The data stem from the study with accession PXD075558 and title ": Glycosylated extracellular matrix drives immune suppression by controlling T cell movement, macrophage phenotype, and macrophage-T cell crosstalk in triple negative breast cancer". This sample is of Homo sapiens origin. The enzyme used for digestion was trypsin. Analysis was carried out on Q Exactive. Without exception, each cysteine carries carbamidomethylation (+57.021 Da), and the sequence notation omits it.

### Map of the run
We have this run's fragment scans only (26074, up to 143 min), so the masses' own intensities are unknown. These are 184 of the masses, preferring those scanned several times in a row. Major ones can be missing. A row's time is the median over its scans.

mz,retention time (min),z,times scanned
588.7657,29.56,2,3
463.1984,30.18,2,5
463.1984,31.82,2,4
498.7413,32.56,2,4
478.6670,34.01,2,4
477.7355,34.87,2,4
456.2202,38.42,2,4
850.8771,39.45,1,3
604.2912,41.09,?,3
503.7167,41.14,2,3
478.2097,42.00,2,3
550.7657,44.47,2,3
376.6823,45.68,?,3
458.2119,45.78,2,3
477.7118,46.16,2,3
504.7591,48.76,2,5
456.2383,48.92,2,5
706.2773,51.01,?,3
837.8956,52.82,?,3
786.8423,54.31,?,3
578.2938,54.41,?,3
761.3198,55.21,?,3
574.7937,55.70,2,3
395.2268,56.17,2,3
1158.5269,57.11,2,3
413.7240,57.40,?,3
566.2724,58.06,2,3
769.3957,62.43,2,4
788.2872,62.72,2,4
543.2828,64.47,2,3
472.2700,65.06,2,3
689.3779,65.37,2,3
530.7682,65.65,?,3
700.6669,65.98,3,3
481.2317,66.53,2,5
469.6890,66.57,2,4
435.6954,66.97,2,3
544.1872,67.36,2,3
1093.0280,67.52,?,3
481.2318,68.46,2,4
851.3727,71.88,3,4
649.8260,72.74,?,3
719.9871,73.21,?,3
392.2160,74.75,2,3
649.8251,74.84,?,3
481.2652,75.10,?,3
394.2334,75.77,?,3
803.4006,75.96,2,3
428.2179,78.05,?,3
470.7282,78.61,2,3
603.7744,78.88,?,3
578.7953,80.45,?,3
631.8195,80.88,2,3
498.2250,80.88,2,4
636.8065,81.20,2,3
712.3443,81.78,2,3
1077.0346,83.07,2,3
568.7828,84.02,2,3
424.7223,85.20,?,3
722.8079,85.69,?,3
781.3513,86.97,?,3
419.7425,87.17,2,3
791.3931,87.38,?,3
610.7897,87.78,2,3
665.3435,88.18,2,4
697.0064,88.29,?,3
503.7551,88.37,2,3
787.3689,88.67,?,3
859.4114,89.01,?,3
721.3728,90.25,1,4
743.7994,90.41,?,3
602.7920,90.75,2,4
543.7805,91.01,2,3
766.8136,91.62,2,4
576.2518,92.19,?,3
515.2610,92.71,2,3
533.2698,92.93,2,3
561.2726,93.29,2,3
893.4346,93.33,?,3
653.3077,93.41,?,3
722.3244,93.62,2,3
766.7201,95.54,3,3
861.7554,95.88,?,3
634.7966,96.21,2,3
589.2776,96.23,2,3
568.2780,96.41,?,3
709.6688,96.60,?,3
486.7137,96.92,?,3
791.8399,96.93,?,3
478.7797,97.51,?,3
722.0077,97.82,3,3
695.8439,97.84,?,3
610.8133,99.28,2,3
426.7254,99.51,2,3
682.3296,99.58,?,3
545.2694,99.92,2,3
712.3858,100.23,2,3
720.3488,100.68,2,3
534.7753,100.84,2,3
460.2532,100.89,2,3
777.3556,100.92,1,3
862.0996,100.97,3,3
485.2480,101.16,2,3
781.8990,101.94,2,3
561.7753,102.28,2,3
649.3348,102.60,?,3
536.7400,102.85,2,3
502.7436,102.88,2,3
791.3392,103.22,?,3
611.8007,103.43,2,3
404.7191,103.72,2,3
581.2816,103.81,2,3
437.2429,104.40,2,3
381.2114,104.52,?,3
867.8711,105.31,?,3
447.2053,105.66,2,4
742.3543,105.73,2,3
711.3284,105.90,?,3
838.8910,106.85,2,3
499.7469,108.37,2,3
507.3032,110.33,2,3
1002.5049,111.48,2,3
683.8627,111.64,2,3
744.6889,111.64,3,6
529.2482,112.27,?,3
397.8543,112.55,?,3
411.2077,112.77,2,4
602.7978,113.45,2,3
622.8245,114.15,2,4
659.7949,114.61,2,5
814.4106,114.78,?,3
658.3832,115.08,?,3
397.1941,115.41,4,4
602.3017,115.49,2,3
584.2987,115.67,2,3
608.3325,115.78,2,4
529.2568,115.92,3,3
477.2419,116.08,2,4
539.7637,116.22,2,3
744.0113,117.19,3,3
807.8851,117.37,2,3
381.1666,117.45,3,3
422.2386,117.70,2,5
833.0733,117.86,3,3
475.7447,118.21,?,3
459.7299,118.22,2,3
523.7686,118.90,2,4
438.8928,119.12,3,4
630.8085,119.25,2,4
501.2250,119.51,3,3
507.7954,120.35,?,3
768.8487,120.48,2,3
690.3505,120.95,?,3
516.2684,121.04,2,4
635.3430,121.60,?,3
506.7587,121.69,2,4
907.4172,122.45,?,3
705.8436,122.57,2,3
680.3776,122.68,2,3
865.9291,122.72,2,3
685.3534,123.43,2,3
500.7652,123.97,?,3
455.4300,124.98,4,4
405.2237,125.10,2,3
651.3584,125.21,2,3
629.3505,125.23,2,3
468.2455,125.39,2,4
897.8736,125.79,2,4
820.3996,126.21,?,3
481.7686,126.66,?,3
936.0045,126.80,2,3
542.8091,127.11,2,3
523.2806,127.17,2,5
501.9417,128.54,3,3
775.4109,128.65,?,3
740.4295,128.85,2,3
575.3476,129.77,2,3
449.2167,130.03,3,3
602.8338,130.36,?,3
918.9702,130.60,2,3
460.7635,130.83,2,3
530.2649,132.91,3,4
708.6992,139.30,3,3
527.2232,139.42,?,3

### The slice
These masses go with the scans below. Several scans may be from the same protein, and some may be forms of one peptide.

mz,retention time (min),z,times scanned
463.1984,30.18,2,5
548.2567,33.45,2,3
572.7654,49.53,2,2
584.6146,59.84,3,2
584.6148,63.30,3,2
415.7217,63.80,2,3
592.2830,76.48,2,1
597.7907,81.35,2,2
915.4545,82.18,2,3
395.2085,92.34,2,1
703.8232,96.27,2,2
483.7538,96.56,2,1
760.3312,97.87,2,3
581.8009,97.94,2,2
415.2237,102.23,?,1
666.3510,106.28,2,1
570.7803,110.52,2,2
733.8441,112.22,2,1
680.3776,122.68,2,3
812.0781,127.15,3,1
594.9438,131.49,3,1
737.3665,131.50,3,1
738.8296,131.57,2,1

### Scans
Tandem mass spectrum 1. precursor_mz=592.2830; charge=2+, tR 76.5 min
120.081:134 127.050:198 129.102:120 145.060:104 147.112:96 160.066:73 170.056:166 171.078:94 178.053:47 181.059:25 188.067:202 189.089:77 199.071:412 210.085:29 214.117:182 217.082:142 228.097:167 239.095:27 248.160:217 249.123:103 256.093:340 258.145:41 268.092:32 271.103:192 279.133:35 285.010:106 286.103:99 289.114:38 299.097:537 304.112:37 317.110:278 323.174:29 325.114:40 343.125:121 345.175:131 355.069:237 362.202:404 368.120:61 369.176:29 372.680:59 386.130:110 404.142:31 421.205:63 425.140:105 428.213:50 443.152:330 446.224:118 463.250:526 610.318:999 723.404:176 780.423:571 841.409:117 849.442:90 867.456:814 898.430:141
Shortlist:
1. [Carbamyl]-GSESGIFTNTK | probable
From: Fibrinogen alpha chain (FGA, P02671)
Labelled peaks: 610.32 y5 | 867.46 y8 | 780.42 y7 | 299.10 b3-H2O | 463.25 y4 | 199.07 int. SE-H2O | 362.20 y3 | 443.15 b5-H2O | 317.11 b3 | 248.16 y2 | 188.07 b2 | 127.05 int. SG-H2O | 723.40 y6 | 170.06 b2-H2O | 217.08 int. SE | 120.08 imm. F | 345.18 y3-NH3 | 129.10 y1-H2O | 446.22 y4-NH3 | 386.13 b4-H2O | 145.06 int. SG | 249.12 int. FT | 286.10 int. SES-H2O | 147.11 y1 | 849.44 y8-H2O | 258.15 int. SGI | 289.11 a3 | 304.11 int. SES | 404.14 b4

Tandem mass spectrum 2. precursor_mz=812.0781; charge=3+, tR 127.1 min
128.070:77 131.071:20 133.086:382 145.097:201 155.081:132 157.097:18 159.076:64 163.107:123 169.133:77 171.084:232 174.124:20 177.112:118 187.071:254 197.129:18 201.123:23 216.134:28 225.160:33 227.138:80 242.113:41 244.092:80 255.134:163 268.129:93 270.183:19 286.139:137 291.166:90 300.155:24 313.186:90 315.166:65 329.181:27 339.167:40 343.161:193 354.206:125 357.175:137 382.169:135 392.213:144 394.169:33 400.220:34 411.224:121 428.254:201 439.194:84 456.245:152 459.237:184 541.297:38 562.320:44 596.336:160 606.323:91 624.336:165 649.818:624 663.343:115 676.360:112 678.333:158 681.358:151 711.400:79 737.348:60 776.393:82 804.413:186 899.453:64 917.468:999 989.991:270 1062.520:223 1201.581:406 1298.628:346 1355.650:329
Shortlist: no peptide assigned

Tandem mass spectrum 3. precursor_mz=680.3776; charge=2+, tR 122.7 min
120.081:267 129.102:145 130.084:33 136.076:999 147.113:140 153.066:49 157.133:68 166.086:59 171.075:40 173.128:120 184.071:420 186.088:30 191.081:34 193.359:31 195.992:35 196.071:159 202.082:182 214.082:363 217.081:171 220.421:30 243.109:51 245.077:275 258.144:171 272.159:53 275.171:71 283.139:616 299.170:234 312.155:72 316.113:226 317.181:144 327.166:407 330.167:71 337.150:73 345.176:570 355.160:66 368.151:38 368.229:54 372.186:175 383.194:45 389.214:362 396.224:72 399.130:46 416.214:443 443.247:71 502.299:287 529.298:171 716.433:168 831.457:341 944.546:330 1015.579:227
Shortlist:
1. [Carbamyl]-TSIAIDTIINQK | probable
From: ATP synthase F(1) complex subunit alpha, mitochondrial (ATP5F1A, P25705)
Labelled peaks: 345.18 b3 | 416.21 b4 | 327.17 b3-H2O | 214.08 b2-H2O | 389.21 y3 | 831.46 y7 | 944.55 y8 | 502.30 y4 | 1015.58 y9 | 372.19 y3-NH3 | 217.08 int. DT | 258.14 y2-NH3 | 529.30 b5 | 716.43 y6 | 129.10 y1-H2O | 317.18 a3 | 147.11 y1 | 312.16 int. IDT-H2O | 330.17 int. IDT | 275.17 y2 | 443.25 int. IDTI | 272.16 int. SIA | 243.11 int. NQ | 130.08 y1-NH3

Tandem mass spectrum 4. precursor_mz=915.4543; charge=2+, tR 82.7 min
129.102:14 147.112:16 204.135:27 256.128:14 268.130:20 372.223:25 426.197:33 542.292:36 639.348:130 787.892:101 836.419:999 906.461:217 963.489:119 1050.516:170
Shortlist:
1. TGPP[Oxidation]GPSGISGPP[Oxidation]GPP[Oxidation]GPAGK | favoured
From: Collagen alpha-2(I) chain (COL1A2, P08123), if the peptide is right
Labelled peaks: 836.42 y19^2 | 906.46 y10 | 1050.52 y12 | 639.35 y7 | 963.49 y11 | 787.89 y18^2 | 542.29 y6 | 426.20 b5 | 204.14 y2 | 372.22 y4 | 268.13 int. GPP[Oxidation] | 147.11 y1 | 129.10 y1-H2O | 256.13 b3

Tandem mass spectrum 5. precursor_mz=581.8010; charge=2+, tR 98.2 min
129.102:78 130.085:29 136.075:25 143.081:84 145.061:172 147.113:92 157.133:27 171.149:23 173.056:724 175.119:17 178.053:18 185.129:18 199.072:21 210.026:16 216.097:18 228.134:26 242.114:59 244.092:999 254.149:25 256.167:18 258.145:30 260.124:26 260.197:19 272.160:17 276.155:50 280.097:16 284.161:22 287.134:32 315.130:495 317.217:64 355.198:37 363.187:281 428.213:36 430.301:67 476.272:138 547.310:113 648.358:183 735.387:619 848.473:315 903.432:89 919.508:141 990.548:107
Shortlist:
1. [Carbamyl]-EAALSTALSEK | probable
From: Prelamin-A/C (LMNA, P02545)
Labelled peaks: 244.09 b2 | 173.06 b1 | 735.39 y7 | 315.13 b3 | 848.47 y8 | 363.19 y3 | 648.36 y6 | 145.06 a1 | 919.51 y9 | 476.27 y4 | 547.31 y5 | 990.55 y10 | 147.11 y1 | 143.08 int. AA | 129.10 y1-H2O | 242.11 int. STA-H2O | 276.16 y2 | 428.21 b4 | 287.13 a3 | 258.15 y2-H2O | 130.09 y1-NH3 | 157.13 int. AL-CO | 260.12 int. STA | 254.15 int. ALS-H2O | 216.10 a2 | 185.13 int. AL | 256.17 int. AAL | 272.16 int. ALS

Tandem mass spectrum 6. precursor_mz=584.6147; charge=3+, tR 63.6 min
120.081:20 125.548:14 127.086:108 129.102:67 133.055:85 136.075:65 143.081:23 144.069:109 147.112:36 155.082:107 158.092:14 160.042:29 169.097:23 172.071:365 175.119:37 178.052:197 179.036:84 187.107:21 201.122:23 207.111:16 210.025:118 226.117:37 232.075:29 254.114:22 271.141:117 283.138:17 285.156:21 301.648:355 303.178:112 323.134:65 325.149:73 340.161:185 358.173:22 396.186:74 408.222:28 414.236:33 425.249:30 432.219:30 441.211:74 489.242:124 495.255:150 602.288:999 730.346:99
Shortlist:
1. GPP[Oxidation]GAVGSP[Oxidation]GVNGAP[Oxidation]GEAGR | favoured
From: Collagen alpha-2(I) chain (COL1A2, P08123), if the peptide is right
Labelled peaks: 602.29 y6 | 172.07 int. NG | 301.65 y6^2 | 495.26 b6 | 489.24 y5 | 271.14 int. GVN | 303.18 y3 | 127.09 a2 | 155.08 b2 | 730.35 y8 | 396.19 b5 | 441.21 int. P[Oxidation]GVNG | 325.15 b4 | 175.12 y1 | 432.22 y4 | 285.16 int. GAVG | 158.09 y1-NH3

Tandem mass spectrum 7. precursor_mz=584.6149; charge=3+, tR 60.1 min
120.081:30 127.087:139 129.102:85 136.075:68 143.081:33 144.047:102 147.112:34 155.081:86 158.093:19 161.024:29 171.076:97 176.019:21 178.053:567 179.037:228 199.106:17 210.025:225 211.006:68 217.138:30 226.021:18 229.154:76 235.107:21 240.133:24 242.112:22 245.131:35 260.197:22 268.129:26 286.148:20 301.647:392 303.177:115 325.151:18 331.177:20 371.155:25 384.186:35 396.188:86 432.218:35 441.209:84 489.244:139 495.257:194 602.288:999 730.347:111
Shortlist:
1. GPP[Oxidation]GAVGSP[Oxidation]GVNGAP[Oxidation]GEAGR | favoured
2. GP[Oxidation]PGAVGSP[Oxidation]GVNGAP[Oxidation]GEAGR | outside chance
Same sequence; the site is what is uncertain.
From: Collagen alpha-2(I) chain (COL1A2, P08123), if the peptide is right
Labelled peaks (best match): 602.29 y6 | 301.65 y6^2 | 495.26 b6 | 127.09 a2 | 489.24 y5 | 303.18 y3 | 730.35 y8 | 171.08 int. P[Oxidation]G | 396.19 b5 | 155.08 b2 | 441.21 int. P[Oxidation]GVNG | 384.19 int. P[Oxidation]GVN | 432.22 y4 | 143.08 int. P[Oxidation]G-CO | 268.13 b3 | 371.16 int. AP[Oxidation]GE | 240.13 a3 | 242.11 int. P[Oxidation]GA | 286.15 y3-NH3 | 158.09 y1-NH3 | 325.15 b4

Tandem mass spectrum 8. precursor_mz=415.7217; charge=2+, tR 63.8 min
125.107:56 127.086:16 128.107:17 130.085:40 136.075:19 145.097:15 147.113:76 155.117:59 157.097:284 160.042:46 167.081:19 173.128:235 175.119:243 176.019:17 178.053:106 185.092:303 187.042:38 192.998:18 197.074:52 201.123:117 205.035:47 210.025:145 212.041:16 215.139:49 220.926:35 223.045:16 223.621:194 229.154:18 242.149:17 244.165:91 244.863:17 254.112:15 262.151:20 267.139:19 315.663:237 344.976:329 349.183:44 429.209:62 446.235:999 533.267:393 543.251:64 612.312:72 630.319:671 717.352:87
Shortlist:
1. LSPSPSSR | secure
From: Lamin-B1 (LMNB1, P20700) (or a close relative)
Labelled peaks: 446.24 y4 | 630.32 y6 | 533.27 y5 | 185.09 int. SP | 157.10 int. SP-CO | 175.12 y1 | 315.66 y6^2 | 173.13 a2 | 223.62 y4^2 | 201.12 b2 | 717.35 y7 | 612.31 y6-H2O | 429.21 y4-NH3 | 349.18 y3 | 262.15 y2 | 267.14 y5^2 | 167.08 int. SP-H2O

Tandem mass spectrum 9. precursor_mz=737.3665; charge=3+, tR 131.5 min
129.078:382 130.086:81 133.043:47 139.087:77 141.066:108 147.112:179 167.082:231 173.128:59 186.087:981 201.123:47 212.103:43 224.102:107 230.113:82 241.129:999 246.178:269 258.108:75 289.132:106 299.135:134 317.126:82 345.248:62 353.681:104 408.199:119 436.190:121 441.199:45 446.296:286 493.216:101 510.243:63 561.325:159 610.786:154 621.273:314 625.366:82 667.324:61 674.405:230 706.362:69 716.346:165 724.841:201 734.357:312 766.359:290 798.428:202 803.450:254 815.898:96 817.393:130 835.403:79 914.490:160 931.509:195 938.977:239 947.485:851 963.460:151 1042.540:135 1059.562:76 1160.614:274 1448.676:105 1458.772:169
Shortlist:
1. GAGMP[Oxidation]GQHGQITQQELDTVVK | probable
2. GAGMPGQH[Oxidation]GQITQQELDTVVK | outside chance
Same sequence; the site is what is uncertain.
From: Protein ERGIC-53 (LMAN1, P49257)
Labelled peaks (best match): 186.09 b3 | 947.49 y17^2 | 621.27 int. P[Oxidation]GQHGQ | 446.30 y4 | 1160.61 y10 | 246.18 y2 | 803.45 y7 | 938.98 y17-NH3^2 | 674.41 y6 | 798.43 y14^2 | 931.51 y8 | 147.11 y1 | 1458.77 y13 | 914.49 y8-NH3 | 561.33 y5 | 1042.54 y9-NH3 | 299.14 int. P[Oxidation]GQ | 436.19 int. P[Oxidation]GQH | 289.13 a4 | 493.22 int. P[Oxidation]GQHG | 230.11 int. TQ | 317.13 b4 | 130.09 y1-NH3 | 1059.56 y9 | 258.11 int. QE | 345.25 y3 | 173.13 y3^2 | 201.12 int. TV | 212.10 int. TQ-H2O

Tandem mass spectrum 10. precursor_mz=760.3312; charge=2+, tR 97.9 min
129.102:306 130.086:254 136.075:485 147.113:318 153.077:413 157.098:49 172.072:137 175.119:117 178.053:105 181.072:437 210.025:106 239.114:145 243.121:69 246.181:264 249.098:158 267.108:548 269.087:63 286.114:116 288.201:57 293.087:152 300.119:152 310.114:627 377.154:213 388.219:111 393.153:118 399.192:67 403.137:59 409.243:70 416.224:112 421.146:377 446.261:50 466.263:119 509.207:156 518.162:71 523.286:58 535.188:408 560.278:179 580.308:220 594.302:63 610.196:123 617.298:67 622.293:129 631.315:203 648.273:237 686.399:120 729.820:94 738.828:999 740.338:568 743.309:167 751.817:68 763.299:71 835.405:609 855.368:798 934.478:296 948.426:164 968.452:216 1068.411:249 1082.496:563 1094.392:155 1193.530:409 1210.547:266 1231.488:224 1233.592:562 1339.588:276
Shortlist:
1. [Carbamyl]-HEQNIDCGGGYVK | probable
From: Calreticulin (CALR, P27797)
Labelled peaks: 855.37 y8 | 310.11 b2 | 740.34 y7 | 1082.50 y10 | 136.08 imm. Y | 181.07 b1 | 153.08 a1 | 1193.53 y11-NH3 | 535.19 b4-NH3 | 421.15 b3-NH3 | 147.11 y1 | 129.10 y1-H2O | 1339.59 y12 | 1210.55 y11 | 246.18 y2 | 130.09 y1-NH3 | 648.27 b5-NH3 | 580.31 y6 | 968.45 y9 | 1094.39 b10-NH3 | 172.07 int. GGG | 466.26 y4 | 763.30 b6-NH3 | 409.24 y3 | 751.82 p-NH3^2 | 523.29 y5

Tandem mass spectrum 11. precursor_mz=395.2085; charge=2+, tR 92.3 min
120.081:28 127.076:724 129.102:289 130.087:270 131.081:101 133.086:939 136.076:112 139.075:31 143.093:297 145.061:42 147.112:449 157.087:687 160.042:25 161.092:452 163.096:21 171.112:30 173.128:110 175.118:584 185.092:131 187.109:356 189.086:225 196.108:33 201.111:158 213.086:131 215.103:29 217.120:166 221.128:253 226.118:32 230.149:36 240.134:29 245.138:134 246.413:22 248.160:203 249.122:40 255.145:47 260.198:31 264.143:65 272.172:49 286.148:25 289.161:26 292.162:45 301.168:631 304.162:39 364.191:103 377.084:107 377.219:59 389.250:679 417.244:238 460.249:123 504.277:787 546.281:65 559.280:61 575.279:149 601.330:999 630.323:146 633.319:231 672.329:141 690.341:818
Shortlist:
1. VGSEIER | uncertain
2. STPSLER | outside chance
The fragments do not clearly separate these candidates.
From: Heterogeneous nuclear ribonucleoprotein M (HNRNPM, P52272), if the peptide is right
Labelled peaks (best match): 690.34 y6 | 175.12 y1 | 129.10 a2 | 417.24 y3 | 633.32 y5 | 672.33 y6-H2O | 546.28 y4 | 304.16 y2 | 226.12 b3-H2O | 286.15 y2-H2O

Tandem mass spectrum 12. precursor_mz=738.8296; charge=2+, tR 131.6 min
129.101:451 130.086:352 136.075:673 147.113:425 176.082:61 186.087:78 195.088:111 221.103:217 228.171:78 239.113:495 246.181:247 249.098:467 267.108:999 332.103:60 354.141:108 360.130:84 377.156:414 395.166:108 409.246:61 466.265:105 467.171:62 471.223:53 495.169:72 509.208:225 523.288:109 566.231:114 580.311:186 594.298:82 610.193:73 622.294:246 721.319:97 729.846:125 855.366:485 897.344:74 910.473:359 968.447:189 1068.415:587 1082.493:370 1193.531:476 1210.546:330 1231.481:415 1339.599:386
Relative to scan 10, this peptide measures about 43.00 Da lighter. Shared peaks include scan 10's y4, y5, y6, y8, y9, y10, y11 and y12. Shifted by that mass: scan 10's b2 to 267.11.
Shortlist:
1. HEQNIDCGGGYVK | secure
From: Calreticulin (CALR, P27797)
Labelled peaks: 267.11 b2 | 136.08 imm. Y | 1068.42 b10 | 239.11 a2 | 855.37 y8 | 1193.53 y11-NH3 | 249.10 b2-H2O | 129.10 y1-H2O | 147.11 y1 | 1231.48 b11 | 377.16 b3-H2O | 1339.60 y12 | 1082.49 y10 | 130.09 y1-NH3 | 1210.55 y11 | 246.18 y2 | 622.29 b5 | 509.21 b4 | 968.45 y9 | 580.31 y6 | 523.29 y5 | 395.17 b3 | 466.27 y4 | 594.30 a5 | 228.17 y2-H2O | 897.34 b7 | 409.25 y3 | 332.10 int. CGGG

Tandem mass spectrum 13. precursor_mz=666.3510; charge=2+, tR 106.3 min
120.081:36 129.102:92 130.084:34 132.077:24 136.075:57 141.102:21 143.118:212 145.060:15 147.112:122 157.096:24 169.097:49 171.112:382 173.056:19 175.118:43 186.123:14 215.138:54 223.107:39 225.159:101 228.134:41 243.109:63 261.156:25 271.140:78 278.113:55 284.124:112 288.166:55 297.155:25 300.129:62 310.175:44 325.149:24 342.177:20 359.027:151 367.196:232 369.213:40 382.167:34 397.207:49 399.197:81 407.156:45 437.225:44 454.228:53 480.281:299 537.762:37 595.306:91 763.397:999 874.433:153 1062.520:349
Shortlist:
1. VAVGNQPADIGYK | secure
From: Interferon-induced GTP-binding protein Mx1 (MX1, P20591)
Labelled peaks: 763.40 y7 | 171.11 b2 | 1062.52 y10 | 480.28 y4 | 367.20 y3 | 143.12 a2 | 874.43 y8-NH3 | 147.11 y1 | 284.12 int. PAD | 129.10 y1-H2O | 595.31 y5 | 399.20 int. VGNQ | 271.14 int. VGN | 243.11 int. NQ | 300.13 int. GNQ | 136.08 imm. Y | 454.23 int. PADIG | 169.10 int. PA | 397.21 int. PADI | 437.23 y8-H2O^2 | 310.18 y2 | 228.13 int. AVG | 130.08 y1-NH3 | 297.16 int. QPA | 157.10 int. VG | 141.10 int. PA-CO | 342.18 int. AVGN

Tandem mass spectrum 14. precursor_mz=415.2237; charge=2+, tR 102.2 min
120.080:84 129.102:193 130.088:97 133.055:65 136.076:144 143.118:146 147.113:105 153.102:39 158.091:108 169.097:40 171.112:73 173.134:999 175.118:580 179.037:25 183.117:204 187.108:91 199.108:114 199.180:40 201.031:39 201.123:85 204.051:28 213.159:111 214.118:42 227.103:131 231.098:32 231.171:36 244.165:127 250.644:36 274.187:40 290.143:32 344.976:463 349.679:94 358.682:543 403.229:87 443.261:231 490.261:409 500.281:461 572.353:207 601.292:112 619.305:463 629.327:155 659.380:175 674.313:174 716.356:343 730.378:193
Shortlist:
1. VTEPLDR | secure
From: Cadherin-1 (CDH1, P12830)
Labelled peaks: 175.12 y1 | 500.28 y4 | 730.38 y6 | 629.33 y5 | 158.09 y1-NH3 | 403.23 y3 | 201.12 b2 | 250.64 y4^2 | 290.14 y2

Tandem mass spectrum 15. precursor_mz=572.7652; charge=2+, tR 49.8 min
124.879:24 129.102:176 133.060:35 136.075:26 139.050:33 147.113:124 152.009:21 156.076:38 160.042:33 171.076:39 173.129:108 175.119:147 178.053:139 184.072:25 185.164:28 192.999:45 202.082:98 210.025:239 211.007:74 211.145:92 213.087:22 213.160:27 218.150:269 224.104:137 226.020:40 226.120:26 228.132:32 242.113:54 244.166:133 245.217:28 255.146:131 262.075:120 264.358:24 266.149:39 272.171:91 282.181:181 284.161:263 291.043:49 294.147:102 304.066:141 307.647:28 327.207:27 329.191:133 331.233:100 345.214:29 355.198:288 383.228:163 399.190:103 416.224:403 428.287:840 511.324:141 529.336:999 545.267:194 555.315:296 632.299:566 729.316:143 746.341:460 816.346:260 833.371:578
Shortlist:
1. [Gln->pyro-Glu]-QSISNSESGPR | secure
From: NADPH oxidase 2 (CYBB, P04839)
Labelled peaks: 833.37 y8 | 632.30 y6 | 746.34 y7 | 416.22 y4 | 284.16 a3 | 545.27 y5 | 175.12 y1 | 224.10 int. SGP-H2O | 329.19 y3 | 255.15 y2-NH3 | 399.19 b4 | 294.15 b3-H2O | 272.17 y2 | 242.11 int. SGP | 171.08 a2 | 307.65 y6-H2O^2

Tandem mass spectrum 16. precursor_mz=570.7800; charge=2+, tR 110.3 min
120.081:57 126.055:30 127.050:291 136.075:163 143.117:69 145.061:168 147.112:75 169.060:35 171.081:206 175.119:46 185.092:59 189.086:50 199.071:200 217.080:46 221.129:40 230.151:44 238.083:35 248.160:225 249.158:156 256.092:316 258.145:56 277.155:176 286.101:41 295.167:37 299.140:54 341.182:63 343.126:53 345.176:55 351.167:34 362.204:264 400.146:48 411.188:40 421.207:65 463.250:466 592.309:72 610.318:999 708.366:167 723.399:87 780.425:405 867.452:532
Against scan 1, this peptide measures about 43.01 Da lighter. Recurring here: that scan's y1, y2, y3, y4, y5, y6, y7 and y8. Moved by the same mass: that scan's b2 to 145.06.
Shortlist:
1. GSESGIFTNTK | secure
From: Fibrinogen alpha chain (FGA, P02671)
Labelled peaks: 610.32 y5 | 867.45 y8 | 463.25 y4 | 780.43 y7 | 256.09 b3-H2O | 127.05 b2-H2O | 362.20 y3 | 248.16 y2 | 199.07 int. SE-H2O | 145.06 b2 | 723.40 y6 | 147.11 y1 | 592.31 y5-H2O | 120.08 imm. F | 258.15 int. SGI | 345.18 y3-NH3 | 343.13 b4-H2O | 189.09 int. SE-CO | 400.15 b5-H2O | 217.08 int. SE | 230.15 y2-H2O

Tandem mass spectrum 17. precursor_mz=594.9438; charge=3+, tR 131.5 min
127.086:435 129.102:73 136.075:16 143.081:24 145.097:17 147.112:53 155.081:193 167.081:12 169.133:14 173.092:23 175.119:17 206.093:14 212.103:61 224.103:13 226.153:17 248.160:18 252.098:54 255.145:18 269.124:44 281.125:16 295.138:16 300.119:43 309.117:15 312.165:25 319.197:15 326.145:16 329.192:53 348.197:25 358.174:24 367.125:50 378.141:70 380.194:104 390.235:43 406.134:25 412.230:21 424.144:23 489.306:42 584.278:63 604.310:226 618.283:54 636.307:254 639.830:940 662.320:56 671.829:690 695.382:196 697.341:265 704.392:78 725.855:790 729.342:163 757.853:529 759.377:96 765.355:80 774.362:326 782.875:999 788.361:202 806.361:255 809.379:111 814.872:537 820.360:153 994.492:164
Shortlist:
1. GPNGDAGRP[Oxidation]GEP[Oxidation]GLM[Oxidation]GPR | uncertain
From: Collagen alpha-2(I) chain (COL1A2, P08123), if the peptide is right
Labelled peaks: 782.88 y16-CH4SO^2 | 639.83 y13-CH4SO^2 | 725.86 y15-CH4SO^2 | 671.83 y13^2 | 814.87 y16^2 | 757.85 y15^2 | 127.09 a2 | 697.34 y14-CH4SO^2 | 806.36 y16-NH3^2 | 636.31 y12^2 | 604.31 y12-CH4SO^2 | 695.38 y7-CH4SO | 155.08 b2 | 994.49 y10-CH4SO | 729.34 y14^2 | 820.36 b9-H2O | 380.19 y7^2 | 759.38 y7 | 212.10 int. PN | 252.10 b3-NH3 | 329.19 y3 | 269.12 b3 | 300.12 int. P[Oxidation]GE | 312.17 y3-NH3 | 348.20 y7-CH4SO^2 | 424.14 b5-NH3 | 412.23 y4-CH4SO | 255.15 y2-NH3 | 175.12 y1 | 326.15 b4 | 309.12 b4-NH3

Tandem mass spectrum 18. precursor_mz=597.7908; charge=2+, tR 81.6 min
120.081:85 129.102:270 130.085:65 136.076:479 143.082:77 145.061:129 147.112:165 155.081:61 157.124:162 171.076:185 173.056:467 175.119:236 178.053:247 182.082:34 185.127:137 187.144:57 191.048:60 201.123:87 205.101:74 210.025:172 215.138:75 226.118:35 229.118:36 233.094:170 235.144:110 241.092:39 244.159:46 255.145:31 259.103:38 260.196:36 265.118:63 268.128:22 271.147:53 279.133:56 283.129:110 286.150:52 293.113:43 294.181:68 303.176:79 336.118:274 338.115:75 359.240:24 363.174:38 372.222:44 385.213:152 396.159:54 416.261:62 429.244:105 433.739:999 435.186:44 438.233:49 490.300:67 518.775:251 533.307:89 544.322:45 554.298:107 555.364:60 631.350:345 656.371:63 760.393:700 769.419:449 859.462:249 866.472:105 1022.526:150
Shortlist:
1. [Carbamyl]-EYVESQLQR | probable
From: Thioredoxin domain-containing protein 5 (TXNDC5, Q8NBS9)
Labelled peaks: 760.39 y6 | 136.08 imm. Y | 173.06 b1 | 631.35 y5 | 336.12 b2 | 859.46 y7 | 175.12 y1 | 1022.53 y8 | 145.06 a1 | 303.18 y2 | 416.26 y3 | 286.15 y2-NH3 | 544.32 y4 | 435.19 b3

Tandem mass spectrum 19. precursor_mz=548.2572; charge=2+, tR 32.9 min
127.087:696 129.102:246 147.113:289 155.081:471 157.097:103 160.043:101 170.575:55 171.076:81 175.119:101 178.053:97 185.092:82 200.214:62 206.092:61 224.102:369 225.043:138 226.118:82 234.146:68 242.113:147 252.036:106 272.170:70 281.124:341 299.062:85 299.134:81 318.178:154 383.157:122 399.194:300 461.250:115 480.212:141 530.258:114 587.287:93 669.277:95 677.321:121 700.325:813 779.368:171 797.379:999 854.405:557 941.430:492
Shortlist:
1. GPSGPP[Oxidation]GPDGNK | favoured
From: Collagen alpha-2(I) chain (COL1A2, P08123), if the peptide is right
Labelled peaks: 797.38 y8 | 700.33 y7 | 127.09 a2 | 854.41 y9 | 941.43 y10 | 155.08 b2 | 224.10 b3-H2O | 281.12 b4-H2O | 399.19 y8^2 | 147.11 y1 | 129.10 y1-H2O | 779.37 y8-H2O | 318.18 y3 | 242.11 b3 | 480.21 int. PP[Oxidation]GPD | 383.16 int. P[Oxidation]GPD | 530.26 y5 | 157.10 int. PS-CO | 185.09 int. PS | 171.08 int. P[Oxidation]G | 299.13 b4

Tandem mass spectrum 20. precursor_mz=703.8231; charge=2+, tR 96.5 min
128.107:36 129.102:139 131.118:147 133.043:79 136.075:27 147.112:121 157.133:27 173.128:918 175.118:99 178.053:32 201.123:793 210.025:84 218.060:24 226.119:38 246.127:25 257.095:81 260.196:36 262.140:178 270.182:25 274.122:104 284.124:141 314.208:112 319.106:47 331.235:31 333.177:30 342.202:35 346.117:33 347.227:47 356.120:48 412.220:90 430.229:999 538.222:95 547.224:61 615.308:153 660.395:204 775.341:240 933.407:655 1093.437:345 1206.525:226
Shortlist:
1. TVLCGTCGQPADK | secure
From: Prelamin-A/C (LMNA, P02545)
Labelled peaks: 430.23 y4 | 173.13 a2 | 201.12 b2 | 933.41 y9 | 1093.44 y10 | 775.34 y7 | 1206.53 y11 | 262.14 y2 | 615.31 y6 | 284.12 int. PAD | 129.10 y1-H2O | 147.11 y1 | 314.21 b3 | 274.12 int. LC | 538.22 y10-H2O^2 | 412.22 y4-H2O | 133.04 imm. C(cam) | 547.22 y10^2 | 319.11 int. CGT | 226.12 int. QP | 346.12 int. CGQ | 333.18 y3 | 246.13 int. LC-CO | 218.06 int. CG

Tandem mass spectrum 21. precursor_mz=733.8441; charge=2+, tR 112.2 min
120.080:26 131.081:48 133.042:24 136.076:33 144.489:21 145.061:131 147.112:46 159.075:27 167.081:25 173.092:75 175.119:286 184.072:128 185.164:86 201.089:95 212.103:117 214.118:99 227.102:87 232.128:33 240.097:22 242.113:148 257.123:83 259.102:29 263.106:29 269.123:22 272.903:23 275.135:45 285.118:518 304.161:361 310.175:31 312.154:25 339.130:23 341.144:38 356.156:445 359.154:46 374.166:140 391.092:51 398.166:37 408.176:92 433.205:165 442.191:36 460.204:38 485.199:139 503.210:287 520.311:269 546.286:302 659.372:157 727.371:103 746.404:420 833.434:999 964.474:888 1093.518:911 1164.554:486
Shortlist:
1. [Carbamyl]-TGTAEMSSILEER | probable
From: ATP synthase F(1) complex subunit alpha, mitochondrial (ATP5F1A, P25705)
Labelled peaks: 833.43 y7 | 1093.52 y9 | 964.47 y8 | 285.12 b3-H2O | 1164.55 y10 | 356.16 b4-H2O | 746.40 y6 | 304.16 y2 | 546.29 y4 | 503.21 b5 | 175.12 y1 | 433.21 y3 | 659.37 y5 | 374.17 b4 | 485.20 b5-H2O | 145.06 b1 | 184.07 b2-H2O | 201.09 int. AE | 173.09 int. TA | 131.08 int. GT-CO | 359.15 int. GTAE | 275.14 a3 | 159.08 int. GT

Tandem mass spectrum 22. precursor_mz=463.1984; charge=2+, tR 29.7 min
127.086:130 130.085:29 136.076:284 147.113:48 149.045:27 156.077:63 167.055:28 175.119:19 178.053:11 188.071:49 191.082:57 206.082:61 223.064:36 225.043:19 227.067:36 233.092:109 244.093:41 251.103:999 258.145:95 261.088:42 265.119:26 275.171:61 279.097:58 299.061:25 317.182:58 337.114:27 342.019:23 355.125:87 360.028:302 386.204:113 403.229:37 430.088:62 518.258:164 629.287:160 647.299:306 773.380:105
Shortlist:
1. DYEDQQK | secure
From: Fibrinogen alpha chain (FGA, P02671)
Labelled peaks: 251.10 a2 | 647.30 y5 | 136.08 imm. Y | 518.26 y4 | 629.29 y5-H2O | 386.20 y3-NH3 | 258.15 y2-NH3 | 275.17 y2 | 279.10 b2 | 147.11 y1 | 261.09 b2-H2O | 244.09 int. DQ | 403.23 y3 | 130.09 y1-NH3

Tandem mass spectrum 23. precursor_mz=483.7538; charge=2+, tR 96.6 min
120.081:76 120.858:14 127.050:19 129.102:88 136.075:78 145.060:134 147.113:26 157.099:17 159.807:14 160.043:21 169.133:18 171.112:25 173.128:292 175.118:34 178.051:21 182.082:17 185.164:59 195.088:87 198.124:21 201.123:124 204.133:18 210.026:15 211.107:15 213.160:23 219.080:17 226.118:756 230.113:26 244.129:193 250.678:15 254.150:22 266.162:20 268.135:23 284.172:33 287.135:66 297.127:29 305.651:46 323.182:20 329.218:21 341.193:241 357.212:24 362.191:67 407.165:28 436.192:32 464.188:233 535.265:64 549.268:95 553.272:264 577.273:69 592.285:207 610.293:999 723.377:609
Shortlist:
1. [Carbamyl]-TVIGPDGHK | probable
From: Fibrinogen alpha chain (FGA, P02671)
Labelled peaks: 610.29 y6 | 226.12 b2-H2O | 723.38 y7 | 553.27 y5 | 341.19 y3 | 592.29 y6-H2O | 244.13 b2 | 145.06 b1 | 129.10 y1-H2O | 195.09 int. GH | 362.19 y7^2 | 535.27 y5-H2O | 185.16 int. VI-CO | 305.65 y6^2 | 284.17 y2 | 407.17 int. PDGH | 147.11 y1 | 171.11 int. IG | 357.21 b3 | 268.14 y5-H2O^2 | 213.16 int. VI | 329.22 a3 | 266.16 y2-H2O | 323.18 y3-H2O

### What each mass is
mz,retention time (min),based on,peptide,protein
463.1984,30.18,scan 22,DYEDQQK,FGA
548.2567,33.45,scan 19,GPSGPP[Oxidation]GPDGNK (uncertain),"COL1A2, if the peptide is right"
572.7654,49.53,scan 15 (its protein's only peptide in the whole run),[Gln->pyro-Glu]-QSISNSESGPR,CYBB (rests on one peptide)
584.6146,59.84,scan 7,GPP[Oxidation]GAVGSP[Oxidation]GVNGAP[Oxidation]GEAGR (uncertain),"COL1A2, if the peptide is right"
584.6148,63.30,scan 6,GPP[Oxidation]GAVGSP[Oxidation]GVNGAP[Oxidation]GEAGR (uncertain),"COL1A2, if the peptide is right"
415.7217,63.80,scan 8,LSPSPSSR,LMNB1 (or a close relative)
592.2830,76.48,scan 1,[Carbamyl]-GSESGIFTNTK,FGA
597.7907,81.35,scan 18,[Carbamyl]-EYVESQLQR,TXNDC5
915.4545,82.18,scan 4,TGPP[Oxidation]GPSGISGPP[Oxidation]GPP[Oxidation]GPAGK (uncertain),"COL1A2, if the peptide is right"
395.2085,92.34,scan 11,VGSEIER (uncertain),"HNRNPM, if the peptide is right"
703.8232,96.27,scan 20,TVLCGTCGQPADK,LMNA
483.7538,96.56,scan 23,[Carbamyl]-TVIGPDGHK,FGA
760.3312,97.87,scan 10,[Carbamyl]-HEQNIDCGGGYVK,CALR
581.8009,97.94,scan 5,[Carbamyl]-EAALSTALSEK,LMNA
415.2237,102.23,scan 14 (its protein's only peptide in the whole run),VTEPLDR,CDH1 (rests on one peptide)
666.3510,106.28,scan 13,VAVGNQPADIGYK,MX1
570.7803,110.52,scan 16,GSESGIFTNTK,FGA
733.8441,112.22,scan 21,[Carbamyl]-TGTAEMSSILEER,ATP5F1A
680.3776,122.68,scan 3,[Carbamyl]-TSIAIDTIINQK,ATP5F1A
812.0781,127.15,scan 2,unknown,-
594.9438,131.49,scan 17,GPNGDAGRP[Oxidation]GEP[Oxidation]GLM[Oxidation]GPR (only a guess),"COL1A2, if the peptide is right"
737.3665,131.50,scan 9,GAGMP[Oxidation]GQHGQITQQELDTVVK (site uncertain),LMAN1
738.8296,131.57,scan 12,HEQNIDCGGGYVK,CALR

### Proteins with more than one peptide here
- Scans 1, 16, 22 and 23: 3 peptides of Fibrinogen alpha chain (FGA, P02671). These scans cover residues 196-202, 468-476 and 548-558 of its 866 residues.
- Scans 3 and 21: 2 peptides of ATP synthase F(1) complex subunit alpha, mitochondrial (ATP5F1A, P25705). These scans cover residues 46-58 and 219-230 of its 553 residues.
- Scans 5 and 20: 2 peptides of Prelamin-A/C (LMNA, P02545). These scans cover residues 145-155 and 585-597 of its 664 residues.